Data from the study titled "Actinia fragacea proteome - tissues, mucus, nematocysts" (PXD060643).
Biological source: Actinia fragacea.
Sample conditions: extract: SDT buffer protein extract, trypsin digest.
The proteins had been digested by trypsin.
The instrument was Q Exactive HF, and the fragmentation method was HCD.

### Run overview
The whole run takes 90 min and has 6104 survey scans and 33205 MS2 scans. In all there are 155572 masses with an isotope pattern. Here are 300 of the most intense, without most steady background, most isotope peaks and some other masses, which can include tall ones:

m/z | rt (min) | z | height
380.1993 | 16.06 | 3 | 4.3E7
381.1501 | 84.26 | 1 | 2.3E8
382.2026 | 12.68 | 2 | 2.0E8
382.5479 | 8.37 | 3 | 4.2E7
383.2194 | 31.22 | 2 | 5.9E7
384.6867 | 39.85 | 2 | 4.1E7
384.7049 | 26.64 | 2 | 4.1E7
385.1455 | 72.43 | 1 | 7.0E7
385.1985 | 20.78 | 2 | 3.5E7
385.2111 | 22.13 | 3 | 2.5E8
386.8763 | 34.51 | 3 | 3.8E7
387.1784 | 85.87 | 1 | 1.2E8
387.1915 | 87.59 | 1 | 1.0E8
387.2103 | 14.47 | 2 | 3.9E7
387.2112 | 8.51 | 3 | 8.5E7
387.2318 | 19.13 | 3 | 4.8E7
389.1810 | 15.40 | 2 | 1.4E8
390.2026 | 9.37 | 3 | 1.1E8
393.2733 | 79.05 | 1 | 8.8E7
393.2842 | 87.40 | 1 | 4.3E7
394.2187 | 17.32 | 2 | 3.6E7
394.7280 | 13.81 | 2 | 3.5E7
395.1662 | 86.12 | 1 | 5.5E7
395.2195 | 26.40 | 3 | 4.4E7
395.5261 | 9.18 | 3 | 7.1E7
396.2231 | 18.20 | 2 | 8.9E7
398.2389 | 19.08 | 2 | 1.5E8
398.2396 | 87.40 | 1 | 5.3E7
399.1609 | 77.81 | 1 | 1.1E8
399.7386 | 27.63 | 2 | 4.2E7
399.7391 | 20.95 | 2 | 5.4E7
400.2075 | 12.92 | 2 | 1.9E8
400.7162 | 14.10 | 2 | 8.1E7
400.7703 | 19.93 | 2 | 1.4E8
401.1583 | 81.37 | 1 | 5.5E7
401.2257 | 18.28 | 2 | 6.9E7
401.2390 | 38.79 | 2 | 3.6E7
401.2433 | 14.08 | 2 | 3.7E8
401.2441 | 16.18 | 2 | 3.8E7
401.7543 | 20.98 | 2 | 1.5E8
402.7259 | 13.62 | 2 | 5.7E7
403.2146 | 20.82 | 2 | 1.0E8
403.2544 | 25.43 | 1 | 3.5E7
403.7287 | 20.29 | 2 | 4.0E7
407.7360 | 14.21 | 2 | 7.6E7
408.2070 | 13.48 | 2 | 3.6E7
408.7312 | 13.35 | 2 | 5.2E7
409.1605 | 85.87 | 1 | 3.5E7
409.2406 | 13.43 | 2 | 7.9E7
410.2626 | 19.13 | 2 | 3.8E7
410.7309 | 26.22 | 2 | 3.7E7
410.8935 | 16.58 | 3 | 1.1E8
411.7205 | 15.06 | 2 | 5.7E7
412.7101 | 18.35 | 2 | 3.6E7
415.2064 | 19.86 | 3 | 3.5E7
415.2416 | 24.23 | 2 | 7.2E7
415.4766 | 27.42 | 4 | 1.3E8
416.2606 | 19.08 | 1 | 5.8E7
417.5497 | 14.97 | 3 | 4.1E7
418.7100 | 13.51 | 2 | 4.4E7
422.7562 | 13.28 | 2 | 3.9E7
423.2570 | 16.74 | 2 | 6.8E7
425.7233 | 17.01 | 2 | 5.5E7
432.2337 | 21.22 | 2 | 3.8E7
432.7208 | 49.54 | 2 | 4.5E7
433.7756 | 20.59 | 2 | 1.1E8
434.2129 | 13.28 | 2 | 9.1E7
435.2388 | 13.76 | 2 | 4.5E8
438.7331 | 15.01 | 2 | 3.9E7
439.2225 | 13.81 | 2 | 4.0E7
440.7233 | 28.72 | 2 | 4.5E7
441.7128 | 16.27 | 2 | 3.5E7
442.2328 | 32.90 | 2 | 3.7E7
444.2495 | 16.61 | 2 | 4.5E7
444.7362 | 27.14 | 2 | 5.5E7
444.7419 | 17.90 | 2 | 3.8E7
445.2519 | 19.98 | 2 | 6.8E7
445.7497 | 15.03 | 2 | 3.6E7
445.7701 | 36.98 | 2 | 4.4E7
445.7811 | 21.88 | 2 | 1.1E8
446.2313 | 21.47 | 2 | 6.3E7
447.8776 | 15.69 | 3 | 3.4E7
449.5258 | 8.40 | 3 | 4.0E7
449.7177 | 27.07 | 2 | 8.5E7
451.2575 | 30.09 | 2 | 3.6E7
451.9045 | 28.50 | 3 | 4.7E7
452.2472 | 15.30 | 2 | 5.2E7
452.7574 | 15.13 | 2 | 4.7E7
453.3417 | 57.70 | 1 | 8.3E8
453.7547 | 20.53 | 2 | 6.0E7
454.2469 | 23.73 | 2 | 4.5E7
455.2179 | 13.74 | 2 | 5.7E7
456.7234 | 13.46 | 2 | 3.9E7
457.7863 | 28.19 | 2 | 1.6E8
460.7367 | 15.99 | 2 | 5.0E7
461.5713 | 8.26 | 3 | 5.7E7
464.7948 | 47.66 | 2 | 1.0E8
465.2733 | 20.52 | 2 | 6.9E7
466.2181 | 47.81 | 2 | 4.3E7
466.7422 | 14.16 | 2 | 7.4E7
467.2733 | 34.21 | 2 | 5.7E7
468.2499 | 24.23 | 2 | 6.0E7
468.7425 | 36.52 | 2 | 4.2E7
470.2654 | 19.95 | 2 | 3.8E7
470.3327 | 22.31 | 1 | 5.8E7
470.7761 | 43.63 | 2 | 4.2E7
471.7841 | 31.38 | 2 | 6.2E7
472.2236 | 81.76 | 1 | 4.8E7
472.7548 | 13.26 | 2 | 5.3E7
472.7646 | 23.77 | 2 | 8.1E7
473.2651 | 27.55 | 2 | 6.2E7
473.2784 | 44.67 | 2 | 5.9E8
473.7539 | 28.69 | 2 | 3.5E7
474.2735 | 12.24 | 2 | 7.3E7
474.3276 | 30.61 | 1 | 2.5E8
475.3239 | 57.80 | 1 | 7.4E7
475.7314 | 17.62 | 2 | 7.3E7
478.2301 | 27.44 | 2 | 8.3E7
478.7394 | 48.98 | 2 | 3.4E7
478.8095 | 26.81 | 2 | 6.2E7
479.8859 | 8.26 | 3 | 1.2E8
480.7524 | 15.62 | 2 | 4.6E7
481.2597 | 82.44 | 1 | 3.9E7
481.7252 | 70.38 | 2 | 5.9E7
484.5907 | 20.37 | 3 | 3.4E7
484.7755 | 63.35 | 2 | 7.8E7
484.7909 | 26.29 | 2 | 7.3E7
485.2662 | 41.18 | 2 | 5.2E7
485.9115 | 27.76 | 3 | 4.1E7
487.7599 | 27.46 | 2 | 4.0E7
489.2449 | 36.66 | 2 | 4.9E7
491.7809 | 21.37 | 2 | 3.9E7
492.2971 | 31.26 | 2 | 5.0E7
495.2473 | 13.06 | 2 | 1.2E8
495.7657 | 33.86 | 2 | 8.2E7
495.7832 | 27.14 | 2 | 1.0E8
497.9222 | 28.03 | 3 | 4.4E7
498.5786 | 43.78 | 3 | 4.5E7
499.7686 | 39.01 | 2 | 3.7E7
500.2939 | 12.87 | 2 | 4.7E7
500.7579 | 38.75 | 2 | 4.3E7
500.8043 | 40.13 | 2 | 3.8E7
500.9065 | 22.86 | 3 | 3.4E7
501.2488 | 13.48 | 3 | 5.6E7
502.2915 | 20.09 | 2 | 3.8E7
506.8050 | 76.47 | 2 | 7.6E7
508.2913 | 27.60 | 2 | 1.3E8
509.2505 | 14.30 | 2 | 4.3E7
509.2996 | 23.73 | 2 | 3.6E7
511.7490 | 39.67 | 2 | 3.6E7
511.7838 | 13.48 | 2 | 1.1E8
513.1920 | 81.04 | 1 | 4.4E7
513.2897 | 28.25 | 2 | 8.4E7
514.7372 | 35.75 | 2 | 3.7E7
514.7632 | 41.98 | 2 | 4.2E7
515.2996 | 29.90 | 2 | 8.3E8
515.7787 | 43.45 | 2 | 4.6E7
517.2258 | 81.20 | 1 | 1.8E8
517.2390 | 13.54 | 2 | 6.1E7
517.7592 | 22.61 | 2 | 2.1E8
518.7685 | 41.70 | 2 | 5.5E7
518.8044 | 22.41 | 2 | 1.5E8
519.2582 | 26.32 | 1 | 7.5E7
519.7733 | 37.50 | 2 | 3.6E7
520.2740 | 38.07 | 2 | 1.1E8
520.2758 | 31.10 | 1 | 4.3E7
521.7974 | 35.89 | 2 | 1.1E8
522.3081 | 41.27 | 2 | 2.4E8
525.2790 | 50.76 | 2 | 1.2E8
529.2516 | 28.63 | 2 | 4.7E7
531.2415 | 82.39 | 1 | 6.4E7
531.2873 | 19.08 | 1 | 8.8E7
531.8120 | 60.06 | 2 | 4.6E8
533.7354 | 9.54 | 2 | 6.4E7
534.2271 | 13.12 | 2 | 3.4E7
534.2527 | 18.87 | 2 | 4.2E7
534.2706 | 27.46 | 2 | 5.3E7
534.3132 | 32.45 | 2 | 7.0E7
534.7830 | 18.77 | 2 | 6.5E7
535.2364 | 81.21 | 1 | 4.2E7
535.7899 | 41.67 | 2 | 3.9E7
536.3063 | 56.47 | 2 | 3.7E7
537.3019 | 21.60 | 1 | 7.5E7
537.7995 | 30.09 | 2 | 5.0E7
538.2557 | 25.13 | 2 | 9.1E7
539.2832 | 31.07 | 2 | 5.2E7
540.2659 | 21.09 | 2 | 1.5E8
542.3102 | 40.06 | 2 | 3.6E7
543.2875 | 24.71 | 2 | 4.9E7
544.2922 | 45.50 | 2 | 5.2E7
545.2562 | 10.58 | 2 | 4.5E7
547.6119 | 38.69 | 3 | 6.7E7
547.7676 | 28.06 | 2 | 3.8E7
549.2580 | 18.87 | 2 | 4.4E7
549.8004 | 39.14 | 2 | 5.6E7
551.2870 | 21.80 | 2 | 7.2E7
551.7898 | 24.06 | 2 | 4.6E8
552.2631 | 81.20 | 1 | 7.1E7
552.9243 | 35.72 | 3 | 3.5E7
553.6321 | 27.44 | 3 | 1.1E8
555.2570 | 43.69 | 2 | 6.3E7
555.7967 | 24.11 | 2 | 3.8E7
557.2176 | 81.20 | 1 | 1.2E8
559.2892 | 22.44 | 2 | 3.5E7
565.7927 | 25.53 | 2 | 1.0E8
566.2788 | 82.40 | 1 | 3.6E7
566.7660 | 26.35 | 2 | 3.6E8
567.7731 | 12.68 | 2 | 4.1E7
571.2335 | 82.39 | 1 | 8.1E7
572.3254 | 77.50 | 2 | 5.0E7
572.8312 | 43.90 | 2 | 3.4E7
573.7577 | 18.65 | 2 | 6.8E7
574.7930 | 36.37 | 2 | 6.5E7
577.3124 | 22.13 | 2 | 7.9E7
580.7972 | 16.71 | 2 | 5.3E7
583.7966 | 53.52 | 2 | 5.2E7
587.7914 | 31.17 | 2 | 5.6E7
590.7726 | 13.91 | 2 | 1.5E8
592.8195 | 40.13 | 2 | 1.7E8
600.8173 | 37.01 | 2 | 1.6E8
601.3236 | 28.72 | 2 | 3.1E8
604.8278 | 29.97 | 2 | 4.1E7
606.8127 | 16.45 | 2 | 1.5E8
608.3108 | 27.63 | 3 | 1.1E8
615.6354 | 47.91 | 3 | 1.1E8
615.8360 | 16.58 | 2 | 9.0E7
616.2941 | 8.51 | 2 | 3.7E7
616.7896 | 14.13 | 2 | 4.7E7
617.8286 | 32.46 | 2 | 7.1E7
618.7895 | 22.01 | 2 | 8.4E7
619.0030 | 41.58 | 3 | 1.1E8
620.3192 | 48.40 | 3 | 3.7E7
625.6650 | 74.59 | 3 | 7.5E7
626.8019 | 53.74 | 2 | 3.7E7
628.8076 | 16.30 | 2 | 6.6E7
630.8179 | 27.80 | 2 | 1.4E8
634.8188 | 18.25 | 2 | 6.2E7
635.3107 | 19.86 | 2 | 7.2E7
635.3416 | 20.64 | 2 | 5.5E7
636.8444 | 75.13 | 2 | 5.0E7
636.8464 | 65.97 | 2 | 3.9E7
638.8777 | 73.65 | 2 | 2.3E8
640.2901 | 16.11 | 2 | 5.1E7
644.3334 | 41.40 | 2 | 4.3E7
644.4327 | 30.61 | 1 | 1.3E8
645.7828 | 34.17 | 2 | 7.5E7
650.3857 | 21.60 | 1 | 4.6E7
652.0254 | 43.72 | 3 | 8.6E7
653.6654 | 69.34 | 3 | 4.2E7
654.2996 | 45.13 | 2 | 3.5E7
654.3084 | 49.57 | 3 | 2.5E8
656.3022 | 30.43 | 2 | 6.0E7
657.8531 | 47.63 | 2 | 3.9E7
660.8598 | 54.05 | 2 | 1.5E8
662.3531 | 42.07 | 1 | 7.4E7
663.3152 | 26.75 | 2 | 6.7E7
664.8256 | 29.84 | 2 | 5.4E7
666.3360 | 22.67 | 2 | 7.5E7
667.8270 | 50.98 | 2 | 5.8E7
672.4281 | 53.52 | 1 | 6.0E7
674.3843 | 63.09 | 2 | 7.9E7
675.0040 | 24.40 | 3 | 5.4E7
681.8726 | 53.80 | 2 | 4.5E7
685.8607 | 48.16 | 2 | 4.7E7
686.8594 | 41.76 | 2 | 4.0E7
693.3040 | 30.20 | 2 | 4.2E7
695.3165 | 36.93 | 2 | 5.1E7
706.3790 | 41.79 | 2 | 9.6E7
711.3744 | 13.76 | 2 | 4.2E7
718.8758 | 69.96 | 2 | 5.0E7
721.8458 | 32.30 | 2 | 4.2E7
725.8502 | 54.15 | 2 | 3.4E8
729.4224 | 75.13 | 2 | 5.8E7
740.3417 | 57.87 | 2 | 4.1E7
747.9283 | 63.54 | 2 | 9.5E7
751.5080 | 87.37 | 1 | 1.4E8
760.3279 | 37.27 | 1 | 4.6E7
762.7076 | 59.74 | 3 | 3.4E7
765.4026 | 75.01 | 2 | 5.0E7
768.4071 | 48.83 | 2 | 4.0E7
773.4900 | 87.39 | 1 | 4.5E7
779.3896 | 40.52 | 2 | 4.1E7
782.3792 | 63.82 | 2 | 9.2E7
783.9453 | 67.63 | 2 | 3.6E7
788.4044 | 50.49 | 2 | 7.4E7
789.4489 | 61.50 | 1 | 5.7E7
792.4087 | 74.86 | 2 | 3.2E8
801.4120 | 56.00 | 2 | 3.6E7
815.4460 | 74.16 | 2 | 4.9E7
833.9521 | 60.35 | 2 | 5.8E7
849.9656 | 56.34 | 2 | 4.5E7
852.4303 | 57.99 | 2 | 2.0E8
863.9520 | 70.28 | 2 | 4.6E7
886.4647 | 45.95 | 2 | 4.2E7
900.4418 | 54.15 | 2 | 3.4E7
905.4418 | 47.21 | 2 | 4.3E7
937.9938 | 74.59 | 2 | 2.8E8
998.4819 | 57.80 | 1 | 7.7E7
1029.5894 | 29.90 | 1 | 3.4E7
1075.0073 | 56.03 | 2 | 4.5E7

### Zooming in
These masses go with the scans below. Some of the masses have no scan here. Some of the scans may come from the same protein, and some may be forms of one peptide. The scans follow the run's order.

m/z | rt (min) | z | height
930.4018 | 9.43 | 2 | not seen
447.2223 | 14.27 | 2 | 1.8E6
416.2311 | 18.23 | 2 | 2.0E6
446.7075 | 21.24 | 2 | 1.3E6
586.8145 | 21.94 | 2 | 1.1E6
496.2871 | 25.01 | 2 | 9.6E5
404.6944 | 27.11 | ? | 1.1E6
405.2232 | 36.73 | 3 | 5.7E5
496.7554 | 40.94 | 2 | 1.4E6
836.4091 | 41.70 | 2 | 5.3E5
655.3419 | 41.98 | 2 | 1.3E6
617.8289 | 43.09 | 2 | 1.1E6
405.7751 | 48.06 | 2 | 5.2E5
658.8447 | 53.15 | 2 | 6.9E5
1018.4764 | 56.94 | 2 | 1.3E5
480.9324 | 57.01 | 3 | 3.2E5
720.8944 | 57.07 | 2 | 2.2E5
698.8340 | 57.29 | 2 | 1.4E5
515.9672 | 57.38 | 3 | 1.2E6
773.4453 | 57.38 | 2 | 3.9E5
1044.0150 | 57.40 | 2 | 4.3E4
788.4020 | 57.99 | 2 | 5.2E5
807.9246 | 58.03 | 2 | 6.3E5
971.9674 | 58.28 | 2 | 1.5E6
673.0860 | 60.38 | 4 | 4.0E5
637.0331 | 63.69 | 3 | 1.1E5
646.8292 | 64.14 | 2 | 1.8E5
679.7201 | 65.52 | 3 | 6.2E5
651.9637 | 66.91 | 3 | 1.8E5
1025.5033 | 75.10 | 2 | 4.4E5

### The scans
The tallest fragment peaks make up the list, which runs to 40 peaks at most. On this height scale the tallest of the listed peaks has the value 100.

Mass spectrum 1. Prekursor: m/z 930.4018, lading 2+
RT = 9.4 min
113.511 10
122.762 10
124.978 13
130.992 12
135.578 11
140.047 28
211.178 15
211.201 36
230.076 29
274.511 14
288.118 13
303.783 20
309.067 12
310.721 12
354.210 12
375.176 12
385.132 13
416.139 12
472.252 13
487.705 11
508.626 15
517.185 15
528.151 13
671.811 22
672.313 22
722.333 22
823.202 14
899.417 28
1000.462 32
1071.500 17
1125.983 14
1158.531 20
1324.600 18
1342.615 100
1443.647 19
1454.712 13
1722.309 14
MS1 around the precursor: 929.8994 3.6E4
Peaks accounted for:
472.252 y4
899.417 y9
1000.462 y10 +T
1071.500 y11 +A
1158.531 y12 +S
1342.615 y14 +PS
671.811 y14 2+
722.333 y15 2+ +T
230.076 b2 +ND
416.139 b4 +GE
517.185 b5 +T
1324.600 y14-H2O
288.118 int. GET
672.313 y14 2+ 13C
Sequences that fit:
1. NDGETPSSATGPTGDHTSK isolated at M+1 | probable

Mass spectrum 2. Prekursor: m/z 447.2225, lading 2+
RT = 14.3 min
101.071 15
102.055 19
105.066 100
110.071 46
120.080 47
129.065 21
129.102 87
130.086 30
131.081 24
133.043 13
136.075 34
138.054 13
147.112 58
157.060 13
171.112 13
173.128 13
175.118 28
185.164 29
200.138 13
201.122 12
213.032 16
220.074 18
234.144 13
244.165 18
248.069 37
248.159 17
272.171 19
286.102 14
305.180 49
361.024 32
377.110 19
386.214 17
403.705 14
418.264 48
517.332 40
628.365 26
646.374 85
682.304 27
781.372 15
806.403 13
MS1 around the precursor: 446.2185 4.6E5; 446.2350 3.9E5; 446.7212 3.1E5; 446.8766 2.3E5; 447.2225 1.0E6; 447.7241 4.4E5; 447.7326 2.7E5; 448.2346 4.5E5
Peaks accounted for:
147.112 y1 +K
248.159 y2 +T
305.180 y3 +G
418.264 y4 +L
517.332 y5 +V
646.374 y6 +E
806.403 y7 +C(+57.02)
403.705 y7 2+
248.069 b2 +SC(+57.02)
377.110 b3 +E
129.102 y1-H2O
130.086 y1-NH3
201.122 y4-NH3 2+
628.365 y6-H2O
220.074 a2
102.055 Imm-E
133.043 Imm-C(cam)
Sequences that fit:
1. SC(+57.02)EVLGTK | secure

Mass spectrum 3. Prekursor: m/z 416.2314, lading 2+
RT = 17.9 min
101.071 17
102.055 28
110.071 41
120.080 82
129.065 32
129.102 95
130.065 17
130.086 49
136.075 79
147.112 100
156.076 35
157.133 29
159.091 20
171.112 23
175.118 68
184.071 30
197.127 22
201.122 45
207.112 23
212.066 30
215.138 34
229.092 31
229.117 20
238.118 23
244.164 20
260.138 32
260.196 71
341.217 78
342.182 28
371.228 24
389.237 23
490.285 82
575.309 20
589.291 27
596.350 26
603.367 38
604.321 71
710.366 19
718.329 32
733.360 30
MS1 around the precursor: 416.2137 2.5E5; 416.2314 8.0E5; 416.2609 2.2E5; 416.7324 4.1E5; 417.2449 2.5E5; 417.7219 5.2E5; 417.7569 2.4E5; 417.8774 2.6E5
Peaks accounted for:
147.112 y1 +K
260.196 y2 +L
389.237 y3 +E
490.285 y4 +T
603.367 y5 +L
229.092 b2 +NN
129.102 y1-H2O
130.086 y1-NH3
371.228 y3-H2O
212.066 b2-NH3
102.055 Imm-E
Sequences that fit:
1. NNLTELK | secure

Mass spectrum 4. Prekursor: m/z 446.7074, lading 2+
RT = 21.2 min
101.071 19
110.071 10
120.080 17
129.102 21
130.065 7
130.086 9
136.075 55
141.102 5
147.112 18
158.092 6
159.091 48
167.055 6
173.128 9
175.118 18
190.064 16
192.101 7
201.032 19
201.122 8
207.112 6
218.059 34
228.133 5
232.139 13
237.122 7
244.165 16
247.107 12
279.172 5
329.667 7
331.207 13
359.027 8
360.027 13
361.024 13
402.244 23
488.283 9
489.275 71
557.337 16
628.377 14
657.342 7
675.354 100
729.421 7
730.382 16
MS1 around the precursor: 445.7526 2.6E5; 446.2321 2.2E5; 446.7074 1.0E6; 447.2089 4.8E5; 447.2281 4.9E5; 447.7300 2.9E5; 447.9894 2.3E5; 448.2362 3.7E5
Peaks accounted for:
175.118 y1 +R
232.139 y2 +G
331.207 y3 +V
402.244 y4 +A
489.275 y5 +S
675.354 y6 +W
218.059 b2 +GC(+57.02)
158.092 y1-NH3
657.342 y6-H2O
329.667 y6-NH3 2+
190.064 a2
228.133 int. AVG
159.091 Imm-W
Sequences that fit:
1. GC(+57.02)WSAVGR | secure

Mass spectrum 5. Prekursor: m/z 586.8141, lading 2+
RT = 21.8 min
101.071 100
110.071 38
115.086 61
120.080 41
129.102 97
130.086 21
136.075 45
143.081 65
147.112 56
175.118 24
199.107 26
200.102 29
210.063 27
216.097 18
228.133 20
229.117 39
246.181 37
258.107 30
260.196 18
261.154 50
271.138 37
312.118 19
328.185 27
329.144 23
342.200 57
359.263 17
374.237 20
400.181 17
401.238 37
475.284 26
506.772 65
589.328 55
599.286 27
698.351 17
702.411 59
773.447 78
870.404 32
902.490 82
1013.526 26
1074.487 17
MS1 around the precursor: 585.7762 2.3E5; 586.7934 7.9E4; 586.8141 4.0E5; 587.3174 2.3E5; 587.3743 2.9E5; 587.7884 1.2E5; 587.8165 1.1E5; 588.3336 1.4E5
Peaks accounted for:
147.112 y1 +K
261.154 y2 +N
374.237 y3 +L
475.284 y4 +T
589.328 y5 +N
702.411 y6 +L
773.447 y7 +A
902.490 y8 +E
143.081 b2 +AA
271.138 b3 +Q
400.181 b4 +E
129.102 y1-H2O
130.086 y1-NH3
1013.526 y9-NH3
506.772 y9-H2O 2+
115.086 a2
200.102 int. AQ
216.097 int. NT
228.133 int. LN
258.107 int. QE
329.144 int. AQE
101.071 Imm-Q
Sequences that fit:
1. AAQEALNTLNK | secure

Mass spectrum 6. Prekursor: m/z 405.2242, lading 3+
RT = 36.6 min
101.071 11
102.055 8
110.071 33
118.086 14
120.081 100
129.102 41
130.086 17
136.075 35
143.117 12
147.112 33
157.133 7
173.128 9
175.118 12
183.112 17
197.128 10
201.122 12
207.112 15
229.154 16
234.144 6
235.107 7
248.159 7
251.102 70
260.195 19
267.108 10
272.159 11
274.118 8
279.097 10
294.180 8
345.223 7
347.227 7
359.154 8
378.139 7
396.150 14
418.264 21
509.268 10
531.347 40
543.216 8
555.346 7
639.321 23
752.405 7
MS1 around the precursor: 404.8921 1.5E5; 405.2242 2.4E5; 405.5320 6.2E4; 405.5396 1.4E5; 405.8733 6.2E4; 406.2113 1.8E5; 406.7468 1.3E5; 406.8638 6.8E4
Peaks accounted for:
147.112 y1 +K
260.195 y2 +L
267.108 b2 +EH
396.150 b3 +E
543.216 b4 +F
129.102 y1-H2O
130.086 y1-NH3
555.346 y5-NH3
378.139 b3-H2O
102.055 a1
101.071 Imm-Q
110.071 Imm-H
120.081 Imm-F
Sequences that fit:
1. EHEFVQAILK | secure

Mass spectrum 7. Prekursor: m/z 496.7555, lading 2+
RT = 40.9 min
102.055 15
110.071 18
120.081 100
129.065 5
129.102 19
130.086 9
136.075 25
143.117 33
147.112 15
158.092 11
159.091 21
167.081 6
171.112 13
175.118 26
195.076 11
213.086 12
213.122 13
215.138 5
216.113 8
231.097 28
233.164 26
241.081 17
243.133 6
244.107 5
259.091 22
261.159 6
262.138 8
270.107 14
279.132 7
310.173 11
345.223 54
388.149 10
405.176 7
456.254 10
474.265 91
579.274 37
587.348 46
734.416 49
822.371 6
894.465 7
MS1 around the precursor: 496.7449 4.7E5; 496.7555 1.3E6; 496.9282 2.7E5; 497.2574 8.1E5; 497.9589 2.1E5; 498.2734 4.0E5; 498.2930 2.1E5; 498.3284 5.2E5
Peaks accounted for:
175.118 y1 +R
345.223 y3 +GL
474.265 y4 +E
587.348 y5 +I
734.416 y6 +F
259.091 b2 +EE
158.092 y1-NH3
456.254 y4-H2O
241.081 b2-H2O
388.149 b3-H2O
102.055 a1
231.097 a2
143.117 int. GL-CO
171.112 int. GL
215.138 int. IE-CO
233.164 int. FI-CO
243.133 int. IE
261.159 int. FI
120.081 Imm-F
Sequences that fit:
1. EEFIEGLR | secure

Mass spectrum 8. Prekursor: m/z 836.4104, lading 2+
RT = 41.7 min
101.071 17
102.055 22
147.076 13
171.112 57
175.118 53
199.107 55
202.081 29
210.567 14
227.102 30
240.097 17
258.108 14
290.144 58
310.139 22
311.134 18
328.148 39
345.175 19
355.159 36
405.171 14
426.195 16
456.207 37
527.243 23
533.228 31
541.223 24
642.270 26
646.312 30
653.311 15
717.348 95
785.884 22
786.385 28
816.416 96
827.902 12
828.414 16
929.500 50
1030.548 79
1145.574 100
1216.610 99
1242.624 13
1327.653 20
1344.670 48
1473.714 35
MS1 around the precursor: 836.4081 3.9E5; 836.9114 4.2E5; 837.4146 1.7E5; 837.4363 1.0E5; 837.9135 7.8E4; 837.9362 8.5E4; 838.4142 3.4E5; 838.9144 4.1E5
Peaks accounted for:
175.118 y1 +R
290.144 y2 +D
405.171 y3 +D
533.228 y4 +Q
646.312 y5 +L
717.348 y6 +A
816.416 y7 +V
929.500 y8 +I
1030.548 y9 +T
1145.574 y10 +D
1216.610 y11 +A
1344.670 y12 +Q
1473.714 y13 +E
785.884 y14 2+ +P
199.107 b2 +TP
328.148 b3 +E
456.207 b4 +Q
527.243 b5 +A
642.270 b6 +D
1327.653 y12-NH3
310.139 b3-H2O
171.112 a2
827.902 precursor-NH3 2+
227.102 int. PE
240.097 int. EQ-H2O
258.108 int. EQ
355.159 int. PEQ
426.195 int. PEQA
541.223 int. PEQAD
101.071 Imm-Q
102.055 Imm-E
786.385 y14 2+ 13C
Sequences that fit:
1. TPEQADTIVALQDDR | secure

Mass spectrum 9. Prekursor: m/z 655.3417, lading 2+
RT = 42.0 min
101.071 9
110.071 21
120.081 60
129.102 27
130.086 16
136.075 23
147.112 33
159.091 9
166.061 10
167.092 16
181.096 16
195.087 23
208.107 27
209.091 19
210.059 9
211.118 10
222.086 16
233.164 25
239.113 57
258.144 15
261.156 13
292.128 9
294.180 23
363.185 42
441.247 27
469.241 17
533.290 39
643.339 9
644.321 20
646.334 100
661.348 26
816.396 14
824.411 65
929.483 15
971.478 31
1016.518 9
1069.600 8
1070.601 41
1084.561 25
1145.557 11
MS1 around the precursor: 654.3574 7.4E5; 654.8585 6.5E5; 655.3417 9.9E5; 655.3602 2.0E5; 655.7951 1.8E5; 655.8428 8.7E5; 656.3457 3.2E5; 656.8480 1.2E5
Peaks accounted for:
147.112 y1 +K
363.185 y3 +SE
533.290 y5 +GI
661.348 y6 +Q
824.411 y7 +Y
971.478 y8 +F
1084.561 y9 +L
129.102 y1-H2O
130.086 y1-NH3
258.144 y2-H2O
643.339 y6-H2O
644.321 y6-NH3
208.107 b2-H2O
209.091 b2-NH3
469.241 b4-NH3
816.396 b7-H2O
929.483 b8-H2O
1016.518 b9-H2O
1145.557 b10-H2O
101.071 a1
646.334 precursor-H2O 2+
233.164 int. LF-CO
261.156 int. LF
292.128 int. YQ
120.081 Imm-F
136.075 Imm-Y
Sequences that fit:
1. QPLFYQGISEK | secure

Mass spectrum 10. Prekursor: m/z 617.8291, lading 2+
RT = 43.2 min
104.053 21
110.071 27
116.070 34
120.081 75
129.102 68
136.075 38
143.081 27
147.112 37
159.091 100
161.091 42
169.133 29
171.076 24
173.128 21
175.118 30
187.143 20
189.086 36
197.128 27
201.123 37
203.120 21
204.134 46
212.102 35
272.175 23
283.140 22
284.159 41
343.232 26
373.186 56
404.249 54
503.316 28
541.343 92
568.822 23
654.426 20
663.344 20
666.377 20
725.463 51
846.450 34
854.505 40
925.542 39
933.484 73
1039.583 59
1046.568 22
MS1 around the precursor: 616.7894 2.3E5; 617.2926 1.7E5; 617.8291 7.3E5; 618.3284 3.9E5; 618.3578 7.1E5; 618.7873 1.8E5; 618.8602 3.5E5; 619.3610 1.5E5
Peaks accounted for:
147.112 y1 +K
204.134 y2 +G
404.249 y4 +SI
503.316 y5 +V
846.450 y8 +DEV
933.484 y9 +S
1046.568 y10 +L
189.086 b2 +ST
129.102 y1-H2O
171.076 b2-H2O
284.159 b3-H2O
161.091 a2
Sequences that fit:
1. STLSDEVVSIGK | secure

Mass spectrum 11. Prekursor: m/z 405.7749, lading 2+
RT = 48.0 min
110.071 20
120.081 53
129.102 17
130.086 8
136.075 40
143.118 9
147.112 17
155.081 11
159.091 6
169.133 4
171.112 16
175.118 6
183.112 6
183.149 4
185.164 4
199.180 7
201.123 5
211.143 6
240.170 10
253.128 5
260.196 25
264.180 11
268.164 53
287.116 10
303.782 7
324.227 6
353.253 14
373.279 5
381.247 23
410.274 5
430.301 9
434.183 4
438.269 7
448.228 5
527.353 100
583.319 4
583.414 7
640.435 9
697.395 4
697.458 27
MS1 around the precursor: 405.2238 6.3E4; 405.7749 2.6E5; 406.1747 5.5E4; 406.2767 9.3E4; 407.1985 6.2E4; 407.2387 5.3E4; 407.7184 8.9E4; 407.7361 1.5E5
Peaks accounted for:
147.112 y1 +K
260.196 y2 +I
373.279 y3 +I
430.301 y4 +G
527.353 y5 +P
264.180 y5 2+
640.435 y6 +I
697.458 y7 +G
171.112 b2 +LG
381.247 b4 +IP
438.269 b5 +G
129.102 y1-H2O
130.086 y1-NH3
143.118 a2
353.253 a4
410.274 a5
155.081 int. PG
183.149 int. IP-CO
211.143 int. IP
268.164 int. GIP
Sequences that fit:
1. LGIPGIIK | secure

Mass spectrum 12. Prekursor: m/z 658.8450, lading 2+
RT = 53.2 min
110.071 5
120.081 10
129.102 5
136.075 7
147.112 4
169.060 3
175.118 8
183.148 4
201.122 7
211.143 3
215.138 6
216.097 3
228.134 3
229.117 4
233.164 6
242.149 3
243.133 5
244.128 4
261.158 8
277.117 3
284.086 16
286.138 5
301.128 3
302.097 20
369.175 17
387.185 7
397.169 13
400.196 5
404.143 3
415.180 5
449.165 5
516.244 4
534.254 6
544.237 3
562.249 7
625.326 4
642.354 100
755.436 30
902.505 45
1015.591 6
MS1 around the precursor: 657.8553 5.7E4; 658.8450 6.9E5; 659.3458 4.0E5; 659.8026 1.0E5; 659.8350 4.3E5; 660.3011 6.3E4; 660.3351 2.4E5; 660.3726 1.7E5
Peaks accounted for:
175.118 y1 +R
642.354 y5
755.436 y6 +I
902.505 y7 +F
1015.591 y8 +I
302.097 b3 +EGD
415.180 b4 +I
562.249 b5 +F
625.326 y5-NH3
169.060 b2-H2O
284.086 b3-H2O
397.169 b4-H2O
544.237 b5-H2O
387.185 a4
534.254 a5
183.148 int. IP-CO
201.122 int. DI-CO
211.143 int. IP
229.117 int. DI
233.164 int. IF-CO
242.149 int. IQ
261.158 int. IF
286.138 int. GDI
120.081 Imm-F
Sequences that fit:
1. EGDIFIPIQER | secure

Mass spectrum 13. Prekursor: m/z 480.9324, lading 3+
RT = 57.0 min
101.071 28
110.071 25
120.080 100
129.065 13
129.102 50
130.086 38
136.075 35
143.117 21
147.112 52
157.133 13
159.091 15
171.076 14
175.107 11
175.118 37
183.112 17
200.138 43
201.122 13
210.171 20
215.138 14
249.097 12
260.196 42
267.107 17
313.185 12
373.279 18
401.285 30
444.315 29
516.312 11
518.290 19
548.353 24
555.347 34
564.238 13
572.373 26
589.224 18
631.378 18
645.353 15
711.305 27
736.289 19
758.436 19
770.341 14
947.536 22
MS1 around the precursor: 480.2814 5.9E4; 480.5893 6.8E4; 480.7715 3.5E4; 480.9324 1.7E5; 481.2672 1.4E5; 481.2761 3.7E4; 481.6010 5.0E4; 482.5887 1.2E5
Compared with scan 6, the neutral mass is about 227.12 Da heavier. Recurring here: that scan's y1 and y2. Shifted by that mass: that scan's b4 to 770.341 (b6 here).
Peaks accounted for:
147.112 y1 +K
260.196 y2 +L
373.279 y3 +I
444.315 y4 +A
572.373 y5 +Q
770.341 b6
129.102 y1-H2O
130.086 y1-NH3
555.347 y5-NH3
200.138 a2
249.097 int. EH-H2O
267.107 int. EH
313.185 int. QAI
101.071 Imm-Q
110.071 Imm-H
120.080 Imm-F
Sequences that fit:
1. NLEHEFVQAILK | secure

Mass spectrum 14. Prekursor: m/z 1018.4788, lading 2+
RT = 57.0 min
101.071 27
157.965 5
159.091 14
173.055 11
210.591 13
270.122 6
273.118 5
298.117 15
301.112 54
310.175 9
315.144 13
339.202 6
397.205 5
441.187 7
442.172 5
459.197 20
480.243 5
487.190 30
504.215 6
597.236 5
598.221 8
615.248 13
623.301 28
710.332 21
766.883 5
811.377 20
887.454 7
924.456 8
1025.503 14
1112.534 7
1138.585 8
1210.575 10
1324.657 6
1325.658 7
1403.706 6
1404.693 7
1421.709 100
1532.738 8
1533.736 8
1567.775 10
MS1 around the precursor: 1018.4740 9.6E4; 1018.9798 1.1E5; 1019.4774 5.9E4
Peaks accounted for:
310.175 y2 +YK
623.301 y5 +PTD
710.332 y6 +S
811.377 y7 +T
924.456 y8 +I
1025.503 y9 +T
1138.585 y10 +L
1324.657 y12 +GE
1421.709 y13 +P
173.055 b2 +GD
301.112 b3 +Q
487.190 b4 +W
615.248 b5 +Q
1403.706 y13-H2O
1404.693 y13-NH3
1532.738 y14-NH3
597.236 b5-H2O
598.221 b5-NH3
273.118 a3
459.197 a4
315.144 int. QW
397.205 int. PGEL
101.071 Imm-Q
159.091 Imm-W
1325.658 y12 13C
1533.736 y14-NH3 13C
Sequences that fit:
1. GDQWQPGELTITSPTDYK | secure

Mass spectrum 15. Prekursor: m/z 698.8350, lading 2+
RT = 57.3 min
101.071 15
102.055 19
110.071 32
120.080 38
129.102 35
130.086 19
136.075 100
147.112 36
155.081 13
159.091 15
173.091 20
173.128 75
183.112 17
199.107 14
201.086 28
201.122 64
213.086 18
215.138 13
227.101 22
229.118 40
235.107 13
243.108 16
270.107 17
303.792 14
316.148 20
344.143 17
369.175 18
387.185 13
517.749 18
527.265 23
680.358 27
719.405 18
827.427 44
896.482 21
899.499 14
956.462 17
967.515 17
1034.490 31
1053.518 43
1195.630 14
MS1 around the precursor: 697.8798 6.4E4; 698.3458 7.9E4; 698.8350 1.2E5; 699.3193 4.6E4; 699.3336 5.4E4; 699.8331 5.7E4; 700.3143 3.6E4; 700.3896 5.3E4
Peaks accounted for:
147.112 y1 +K
680.358 y6
827.427 y7 +F
956.462 y8 +E
1053.518 y9 +P
527.265 y9 2+
229.118 b2 +LD
344.143 b3 +D
129.102 y1-H2O
130.086 y1-NH3
201.122 a2
316.148 a3
102.055 Imm-E
120.080 Imm-F
Sequences that fit:
1. LDDPEFSADFIK | secure

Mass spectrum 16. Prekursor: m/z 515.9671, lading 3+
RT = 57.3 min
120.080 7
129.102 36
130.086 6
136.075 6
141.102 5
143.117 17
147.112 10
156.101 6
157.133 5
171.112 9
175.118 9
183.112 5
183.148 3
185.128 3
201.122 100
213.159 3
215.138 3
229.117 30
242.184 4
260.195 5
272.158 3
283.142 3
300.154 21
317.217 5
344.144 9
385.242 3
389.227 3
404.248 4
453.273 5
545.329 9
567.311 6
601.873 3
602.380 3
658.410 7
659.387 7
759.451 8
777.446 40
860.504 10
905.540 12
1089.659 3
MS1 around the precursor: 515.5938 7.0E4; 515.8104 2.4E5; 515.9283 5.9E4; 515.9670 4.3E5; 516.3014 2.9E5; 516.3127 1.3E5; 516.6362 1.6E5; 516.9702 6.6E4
Peaks accounted for:
147.112 y1 +K
260.195 y2 +L
404.248 y4 +GS
567.311 y5 +Y
777.446 y7 +PI
389.227 y7 2+
905.540 y8 +K
453.273 y8 2+
1089.659 y10 +AI
545.329 y10 2+
601.873 y11 2+ +I
659.387 y12 2+ +D
229.117 b2 +DI
344.144 b3 +D
129.102 y1-H2O
130.086 y1-NH3
242.184 y2-H2O
201.122 a2
157.133 int. IA-CO
185.128 int. IA
300.154 int. DIA
136.075 Imm-Y
602.380 y11 2+ 13C
Sequences that fit:
1. DIDIAIKPIYGSLK | secure

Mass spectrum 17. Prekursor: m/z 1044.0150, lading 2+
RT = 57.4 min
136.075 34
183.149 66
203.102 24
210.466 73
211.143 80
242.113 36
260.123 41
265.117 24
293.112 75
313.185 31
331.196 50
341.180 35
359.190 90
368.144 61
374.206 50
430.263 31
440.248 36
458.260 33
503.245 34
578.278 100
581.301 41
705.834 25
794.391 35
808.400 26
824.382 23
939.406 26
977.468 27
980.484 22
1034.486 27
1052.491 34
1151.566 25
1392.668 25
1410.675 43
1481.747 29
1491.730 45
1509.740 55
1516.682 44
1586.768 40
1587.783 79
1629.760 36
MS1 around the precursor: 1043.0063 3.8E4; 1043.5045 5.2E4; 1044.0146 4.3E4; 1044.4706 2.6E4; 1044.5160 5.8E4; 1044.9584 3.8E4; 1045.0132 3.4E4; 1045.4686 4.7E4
Peaks accounted for:
368.144 y3 +YEG
578.278 y5 +PI
1516.682 y15
1629.760 y16 +L
203.102 b2 +TT
260.123 b3 +G
359.190 b4 +V
458.260 b5 +V
1410.675 b15
705.834 b15 2+
1509.740 b16 +V
242.113 b3-H2O
341.180 b4-H2O
440.248 b5-H2O
1392.668 b15-H2O
1491.730 b16-H2O
331.196 a4
430.263 a5
1481.747 a16
183.149 int. PI-CO
211.143 int. PI
265.117 int. YE-CO
293.112 int. YE
374.206 int. PIY
503.245 int. PIYE
136.075 Imm-Y
Sequences that fit:
1. TTGVVLDAGDGVTHSVPIYEG | probable

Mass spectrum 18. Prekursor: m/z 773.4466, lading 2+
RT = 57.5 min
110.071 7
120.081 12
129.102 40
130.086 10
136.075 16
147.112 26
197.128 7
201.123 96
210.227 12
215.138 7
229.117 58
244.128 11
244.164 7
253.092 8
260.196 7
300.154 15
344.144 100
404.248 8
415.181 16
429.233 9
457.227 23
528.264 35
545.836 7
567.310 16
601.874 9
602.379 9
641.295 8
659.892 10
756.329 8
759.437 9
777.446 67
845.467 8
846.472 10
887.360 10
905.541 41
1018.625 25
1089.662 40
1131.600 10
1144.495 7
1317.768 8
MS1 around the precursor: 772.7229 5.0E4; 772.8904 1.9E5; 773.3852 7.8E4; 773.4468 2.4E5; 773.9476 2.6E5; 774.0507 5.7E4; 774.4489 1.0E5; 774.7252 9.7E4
Same neutral mass as scan 16, in a different charge state and at about the same time. Recurring here: scan 16's y1, y2, y4, y5, y7, y8, y10 and y11 2+.
Peaks accounted for:
147.112 y1 +K
260.196 y2 +L
404.248 y4 +GS
567.310 y5 +Y
777.446 y7 +PI
905.541 y8 +K
1018.625 y9 +I
1089.662 y10 +A
601.874 y11 2+ +I
1317.768 y12 +D
229.117 b2 +DI
344.144 b3 +D
457.227 b4 +I
528.264 b5 +A
129.102 y1-H2O
130.086 y1-NH3
759.437 y7-H2O
201.123 a2
429.233 a4
300.154 int. DIA
136.075 Imm-Y
602.379 y11 2+ 13C
Sequences that fit:
1. DIDIAIKPIYGSLK | secure

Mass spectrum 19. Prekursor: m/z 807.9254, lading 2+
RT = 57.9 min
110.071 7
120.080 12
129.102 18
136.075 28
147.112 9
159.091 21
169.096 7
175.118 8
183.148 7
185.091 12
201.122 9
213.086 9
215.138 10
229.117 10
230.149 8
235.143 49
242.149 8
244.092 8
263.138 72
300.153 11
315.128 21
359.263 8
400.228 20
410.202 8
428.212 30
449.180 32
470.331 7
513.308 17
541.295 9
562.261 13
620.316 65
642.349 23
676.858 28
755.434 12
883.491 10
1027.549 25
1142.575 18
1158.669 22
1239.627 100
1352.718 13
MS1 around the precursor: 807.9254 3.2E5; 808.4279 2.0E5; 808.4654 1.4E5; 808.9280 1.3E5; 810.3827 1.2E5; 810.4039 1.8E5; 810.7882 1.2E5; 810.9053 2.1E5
Peaks accounted for:
175.118 y1 +R
400.228 y4 +GPA
513.308 y5 +I
642.349 y6 +E
755.434 y7 +I
883.491 y8 +Q
1027.549 y10 +GS
1142.575 y11 +D
1239.627 y12 +P
620.316 y12 2+
1352.718 y13 +L
676.858 y13 2+
263.138 b2 +YV
235.143 a2
169.096 int. PA
185.091 int. PD-CO
213.086 int. PD
242.149 int. QI
300.153 int. EIG
136.075 Imm-Y
Sequences that fit:
1. YVLPDGSQIEIGPAR | secure

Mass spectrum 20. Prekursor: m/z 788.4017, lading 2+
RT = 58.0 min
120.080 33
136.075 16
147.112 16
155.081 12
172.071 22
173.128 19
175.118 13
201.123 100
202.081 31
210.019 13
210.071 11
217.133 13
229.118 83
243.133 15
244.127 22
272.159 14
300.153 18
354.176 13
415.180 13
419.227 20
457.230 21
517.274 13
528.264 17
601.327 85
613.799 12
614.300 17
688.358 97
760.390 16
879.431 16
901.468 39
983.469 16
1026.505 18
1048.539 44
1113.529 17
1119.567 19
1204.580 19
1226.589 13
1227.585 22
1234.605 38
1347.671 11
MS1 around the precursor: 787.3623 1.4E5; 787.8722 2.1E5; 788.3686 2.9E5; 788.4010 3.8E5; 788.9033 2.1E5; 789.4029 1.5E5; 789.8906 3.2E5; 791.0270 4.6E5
Peaks accounted for:
147.112 y1 +K
601.327 y5
688.358 y6 +S
901.468 y8 +NV
1048.539 y9 +F
1119.567 y10 +A
1234.605 y11 +D
1347.671 y12 +I
229.118 b2 +DI
457.230 b4 +ID
528.264 b5 +A
201.123 a2
300.153 int. IDA
354.176 int. PQQ
120.080 Imm-F
Sequences that fit:
1. DIIDAFNVSPQQTK | secure

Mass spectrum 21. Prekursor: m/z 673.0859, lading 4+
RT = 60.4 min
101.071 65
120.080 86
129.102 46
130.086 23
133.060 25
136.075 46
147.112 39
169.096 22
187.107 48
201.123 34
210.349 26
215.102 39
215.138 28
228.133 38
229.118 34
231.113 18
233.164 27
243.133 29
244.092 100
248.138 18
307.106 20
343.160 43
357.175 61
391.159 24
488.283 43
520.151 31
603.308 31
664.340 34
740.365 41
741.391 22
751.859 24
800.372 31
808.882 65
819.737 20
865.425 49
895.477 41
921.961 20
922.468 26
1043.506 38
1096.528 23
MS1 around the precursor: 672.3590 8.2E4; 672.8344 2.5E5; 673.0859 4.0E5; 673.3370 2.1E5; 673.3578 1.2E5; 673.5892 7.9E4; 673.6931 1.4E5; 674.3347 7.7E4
Peaks accounted for:
147.112 y1 +K
488.283 y4 +NNL
740.365 y6 +HD
1096.528 y9 +ENI
751.859 y12 2+ +YDK
808.882 y13 2+ +N
865.425 y14 2+ +I
921.961 y15 2+ +L
215.102 b2 +VD
343.160 b3 +Q
603.308 b5 +FL
1043.506 b17 2+
129.102 y1-H2O
130.086 y1-NH3
800.372 y13-NH3 2+
187.107 a2
201.123 int. LD-CO
228.133 int. IN
229.118 int. LD
244.092 int. DQ
357.175 int. LDQ
391.159 int. DQF
101.071 Imm-Q
120.080 Imm-F
136.075 Imm-Y
922.468 y15 2+ 13C
Sequences that fit:
1. VDQFLDQLINYDKENIHDNNLK isolated at M+1 | secure

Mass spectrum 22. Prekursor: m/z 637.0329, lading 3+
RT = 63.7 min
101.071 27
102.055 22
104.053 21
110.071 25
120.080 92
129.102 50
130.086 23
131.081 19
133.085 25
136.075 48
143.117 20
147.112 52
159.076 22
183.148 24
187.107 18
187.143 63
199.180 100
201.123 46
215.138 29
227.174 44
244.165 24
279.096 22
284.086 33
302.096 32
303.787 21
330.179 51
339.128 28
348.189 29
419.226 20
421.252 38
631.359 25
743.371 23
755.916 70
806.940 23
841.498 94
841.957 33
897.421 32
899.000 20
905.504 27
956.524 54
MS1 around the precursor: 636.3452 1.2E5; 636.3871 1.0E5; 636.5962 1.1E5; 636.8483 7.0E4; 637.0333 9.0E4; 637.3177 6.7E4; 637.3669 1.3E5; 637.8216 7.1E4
Peaks accounted for:
147.112 y1 +K
631.359 y5
956.524 y8 +PLD
755.916 y13 2+
841.957 y15 2+ +AT
227.174 b2 +IL
129.102 y1-H2O
130.086 y1-NH3
199.180 a2
102.055 Imm-E
Sequences that fit:
1. ILATPESIKPLDELLEK | probable

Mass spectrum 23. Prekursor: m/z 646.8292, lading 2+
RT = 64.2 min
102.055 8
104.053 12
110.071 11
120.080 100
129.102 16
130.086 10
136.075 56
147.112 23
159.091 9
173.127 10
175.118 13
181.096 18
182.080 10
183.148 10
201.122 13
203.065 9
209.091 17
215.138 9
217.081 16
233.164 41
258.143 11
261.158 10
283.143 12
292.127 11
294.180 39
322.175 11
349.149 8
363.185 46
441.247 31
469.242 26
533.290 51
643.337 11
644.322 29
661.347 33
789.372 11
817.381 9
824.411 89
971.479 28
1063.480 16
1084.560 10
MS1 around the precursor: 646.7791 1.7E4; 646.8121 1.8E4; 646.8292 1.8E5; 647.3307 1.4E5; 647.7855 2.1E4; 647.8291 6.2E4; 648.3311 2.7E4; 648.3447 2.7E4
Compared with scan 9, the neutral mass is about 17.02 Da lighter. The peaks in common include scan 9's y1, y3, y5, y6, y7, y8 and y9.
Peaks accounted for:
147.112 y1 +K
363.185 y3 +SE
533.290 y5 +GI
661.347 y6 +Q
824.411 y7 +Y
971.479 y8 +F
1084.560 y9 +L
209.091 b2 +(-17.03)-QP
322.175 b3 +L
469.242 b4 +F
817.381 b7 +YQG
129.102 y1-H2O
130.086 y1-NH3
258.143 y2-H2O
643.337 y6-H2O
644.322 y6-NH3
181.096 a2
294.180 a3
441.247 a4
173.127 int. IS-CO
201.122 int. IS
217.081 int. SE
233.164 int. LF-CO
261.158 int. LF
292.127 int. YQ
349.149 int. YQG
102.055 Imm-E
120.080 Imm-F
136.075 Imm-Y
Sequences that fit:
1. (-17.03)-QPLFYQGISEK | secure

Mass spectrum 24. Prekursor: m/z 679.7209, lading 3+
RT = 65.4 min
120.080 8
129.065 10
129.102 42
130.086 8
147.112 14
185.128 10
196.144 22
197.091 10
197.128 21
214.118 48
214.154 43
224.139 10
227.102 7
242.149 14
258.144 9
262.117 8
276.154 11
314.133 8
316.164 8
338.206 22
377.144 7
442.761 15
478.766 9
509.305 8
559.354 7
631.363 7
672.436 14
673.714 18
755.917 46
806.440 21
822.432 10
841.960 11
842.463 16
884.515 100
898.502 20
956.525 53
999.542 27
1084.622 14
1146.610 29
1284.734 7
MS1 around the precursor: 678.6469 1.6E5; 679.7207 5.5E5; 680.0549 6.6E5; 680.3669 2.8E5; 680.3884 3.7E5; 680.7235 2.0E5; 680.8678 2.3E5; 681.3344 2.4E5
Compared with scan 22, this peptide measures about 128.06 Da heavier. Shared peaks include that scan's y1, y5, y8, y13 2+ and y15 2+.
Peaks accounted for:
147.112 y1 +K
276.154 y2 +E
631.363 y5 +ELL
956.525 y8 +PLD
478.766 y8 2+
1084.622 y9 +K
1284.734 y11 +SI
755.917 y13 2+ +PE
806.440 y14 2+ +T
841.960 y15 2+ +A
898.502 y16 2+ +L
242.149 b2 +QI
129.102 y1-H2O
130.086 y1-NH3
258.144 y2-H2O
224.139 b2-H2O
338.206 b3-NH3
509.305 b5-H2O
822.432 b8-H2O
214.154 a2
673.714 precursor-H2O 3+
185.128 int. LA
227.102 int. PE
314.133 int. PES
842.463 y15 2+ 13C
Sequences that fit:
1. QILATPESIKPLDELLEK | secure

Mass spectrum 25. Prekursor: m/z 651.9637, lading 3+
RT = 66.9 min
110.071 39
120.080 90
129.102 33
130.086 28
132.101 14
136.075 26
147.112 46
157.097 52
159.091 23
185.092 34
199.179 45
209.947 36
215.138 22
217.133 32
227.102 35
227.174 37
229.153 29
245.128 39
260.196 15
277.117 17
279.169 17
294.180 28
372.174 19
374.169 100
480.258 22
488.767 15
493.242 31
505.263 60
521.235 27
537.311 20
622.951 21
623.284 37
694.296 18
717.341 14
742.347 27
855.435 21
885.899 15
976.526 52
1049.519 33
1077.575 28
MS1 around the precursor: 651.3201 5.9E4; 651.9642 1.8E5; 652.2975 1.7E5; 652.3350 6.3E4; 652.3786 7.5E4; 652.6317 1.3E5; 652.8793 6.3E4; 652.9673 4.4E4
Peaks accounted for:
147.112 y1 +K
294.180 y2 +F
480.258 y3 +W
742.347 y5 +FD
855.435 y6 +L
1049.519 y8 +GH
622.951 y16 3+
185.092 b2 +SP
129.102 y1-H2O
130.086 y1-NH3
157.097 a2
110.071 Imm-H
120.080 Imm-F
159.091 Imm-W
623.284 y16 3+ 13C
Sequences that fit:
1. SPGTDM(+15.99)SNVGHLFDWFK | favoured
2. SP(+15.99)GTDMSNVGHLFDWFK | outside chance
Positional isomers that this scan does not fully resolve.

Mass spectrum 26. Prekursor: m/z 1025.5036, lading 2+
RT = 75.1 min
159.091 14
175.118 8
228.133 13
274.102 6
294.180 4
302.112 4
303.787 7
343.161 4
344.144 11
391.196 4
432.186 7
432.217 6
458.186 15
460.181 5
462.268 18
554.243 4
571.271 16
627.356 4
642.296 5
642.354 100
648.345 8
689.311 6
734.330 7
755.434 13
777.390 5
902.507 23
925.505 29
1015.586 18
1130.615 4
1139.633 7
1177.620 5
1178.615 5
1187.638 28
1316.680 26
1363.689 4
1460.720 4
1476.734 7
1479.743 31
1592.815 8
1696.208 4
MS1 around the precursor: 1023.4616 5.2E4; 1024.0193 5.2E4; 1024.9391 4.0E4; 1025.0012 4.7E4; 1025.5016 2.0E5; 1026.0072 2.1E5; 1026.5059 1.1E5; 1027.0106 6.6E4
Compared with scan 12, this peptide measures about 733.32 Da heavier. Shared peaks include that scan's y1, y5, y6, y7 and y8.
Peaks accounted for:
175.118 y1 +R
432.217 y3 +QE
642.354 y5 +PI
755.434 y6 +I
902.507 y7 +F
1015.586 y8 +I
1130.615 y9 +D
1187.638 y10 +G
1316.680 y11 +E
1479.743 y12 +Y
1592.815 y13 +L
344.144 b3 +DDL
458.186 b4 +N
571.271 b5 +L
734.330 b6 +Y
554.243 b5-NH3
228.133 int. LN
343.161 int. DLN
391.196 int. NLY
Sequences that fit:
1. DDLNLYEGDIFIPIQER | secure

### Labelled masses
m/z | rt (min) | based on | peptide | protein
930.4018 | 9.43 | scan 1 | NDGETPSSATGPTGDHTSK isolated at M+1 | Metalloendopeptidase (A0A6P8HAS9)
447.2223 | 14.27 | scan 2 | SC(+57.02)EVLGTK | Tauropine dehydrogenase-like isoform X2 (A0A6P8ID20)
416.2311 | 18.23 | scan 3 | NNLTELK | LOW QUALITY PROTEIN: dynein beta chain, ciliary-like (A0A6P8HER0)
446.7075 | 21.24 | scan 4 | GC(+57.02)WSAVGR | Metalloendopeptidase (A0A6P8HAS9)
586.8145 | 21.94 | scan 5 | AAQEALNTLNK | LOW QUALITY PROTEIN: dynein beta chain, ciliary-like (A0A6P8HER0)
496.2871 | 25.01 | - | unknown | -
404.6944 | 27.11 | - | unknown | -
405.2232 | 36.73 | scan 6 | EHEFVQAILK | Uncharacterized protein LOC116293405 (A0A6P8HNS4)
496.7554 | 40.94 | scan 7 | EEFIEGLR | Myosin light chain 3, skeletal muscle isoform-like (A0A6P8IYH4)
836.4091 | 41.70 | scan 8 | TPEQADTIVALQDDR | Myosin light chain 3, skeletal muscle isoform-like (A0A6P8IYH4)
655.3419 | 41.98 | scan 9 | QPLFYQGISEK | Tauropine dehydrogenase-like isoform X2 (A0A6P8ID20)
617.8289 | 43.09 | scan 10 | STLSDEVVSIGK | Tauropine dehydrogenase-like isoform X2 (A0A6P8ID20)
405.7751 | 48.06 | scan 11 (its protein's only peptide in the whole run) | LGIPGIIK | Allantoate amidinohydrolase (A0A6P8HCI4) (rests on one peptide)
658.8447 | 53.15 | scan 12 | EGDIFIPIQER | Metalloendopeptidase (A0A6P8HAS9)
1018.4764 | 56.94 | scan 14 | GDQWQPGELTITSPTDYK | Metalloendopeptidase (A0A6P8HAS9)
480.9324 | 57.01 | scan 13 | NLEHEFVQAILK | Uncharacterized protein LOC116293405 (A0A6P8HNS4)
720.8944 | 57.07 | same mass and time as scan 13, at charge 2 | NLEHEFVQAILK | Uncharacterized protein LOC116293405 (A0A6P8HNS4)
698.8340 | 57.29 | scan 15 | LDDPEFSADFIK | LOW QUALITY PROTEIN: dynein beta chain, ciliary-like (A0A6P8HER0)
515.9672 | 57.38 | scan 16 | DIDIAIKPIYGSLK | Uncharacterized protein LOC116301511 (A0A6P8II92)
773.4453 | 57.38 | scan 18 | DIDIAIKPIYGSLK | Uncharacterized protein LOC116301511 (A0A6P8II92)
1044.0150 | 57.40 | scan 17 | TTGVVLDAGDGVTHSVPIYEG | Alpha-centractin (A0A6P8IJV0)
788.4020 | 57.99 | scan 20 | DIIDAFNVSPQQTK | Uncharacterized protein LOC116301511 (A0A6P8II92)
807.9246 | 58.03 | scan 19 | YVLPDGSQIEIGPAR | Alpha-centractin (A0A6P8IJV0)
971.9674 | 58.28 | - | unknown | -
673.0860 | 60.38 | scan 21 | VDQFLDQLINYDKENIHDNNLK isolated at M+1 | LOW QUALITY PROTEIN: dynein beta chain, ciliary-like (A0A6P8HER0)
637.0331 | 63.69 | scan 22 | ILATPESIKPLDELLEK | Uncharacterized protein LOC116293405 (A0A6P8HNS4)
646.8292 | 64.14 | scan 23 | (-17.03)-QPLFYQGISEK | Tauropine dehydrogenase-like isoform X2 (A0A6P8ID20)
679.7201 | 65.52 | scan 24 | QILATPESIKPLDELLEK | Uncharacterized protein LOC116293405 (A0A6P8HNS4)
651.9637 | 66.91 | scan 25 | SPGTDM(+15.99)SNVGHLFDWFK (site uncertain) | Tauropine dehydrogenase-like isoform X2 (A0A6P8ID20)
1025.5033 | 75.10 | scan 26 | DDLNLYEGDIFIPIQER | Metalloendopeptidase (A0A6P8HAS9)

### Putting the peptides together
- Scans 1, 4, 12, 14 and 26: 5 peptides of Metalloendopeptidase (LOC116287250, A0A6P8HAS9, Actinia tenebrosa). These scans cover residues 48-64, 148-155, 433-451 and 520-537 of its 659 residues.
- Scans 2, 9, 10, 23 and 25: 4 peptides of Tauropine dehydrogenase-like isoform X2 (LOC116298751, A0A6P8ID20, Actinia tenebrosa). These scans cover residues 160-167, 236-246, 252-263 and 269-285 of its 403 residues.
- Scans 3, 5, 15 and 21: 4 peptides of LOW QUALITY PROTEIN: dynein beta chain, ciliary-like (LOC116291215, A0A6P8HER0, Actinia tenebrosa). These scans cover residues 3130-3147, 3189-3210 and 3216-3227 of its 4456 residues.
- Scans 6, 13, 22 and 24: 4 peptides of Uncharacterized protein LOC116293405 (LOC116293405, A0A6P8HNS4, Actinia tenebrosa). These scans cover residues 141-152 and 287-304 of its 468 residues.
- Scans 7 and 8: 2 peptides of Myosin light chain 3, skeletal muscle isoform-like (LOC116306322, A0A6P8IYH4, Actinia tenebrosa). These scans cover residues 81-88 and 115-129 of its 144 residues.
- Scans 16, 18 and 20: 2 peptides of Uncharacterized protein LOC116301511 (LOC116301511, A0A6P8II92, Actinia tenebrosa). These scans cover residues 365-378 and 572-585 of its 687 residues.
- Scans 17 and 19: 2 peptides of Alpha-centractin (LOC116301964, A0A6P8IJV0, Actinia tenebrosa). These scans cover residues 153-173 and 241-255 of its 376 residues.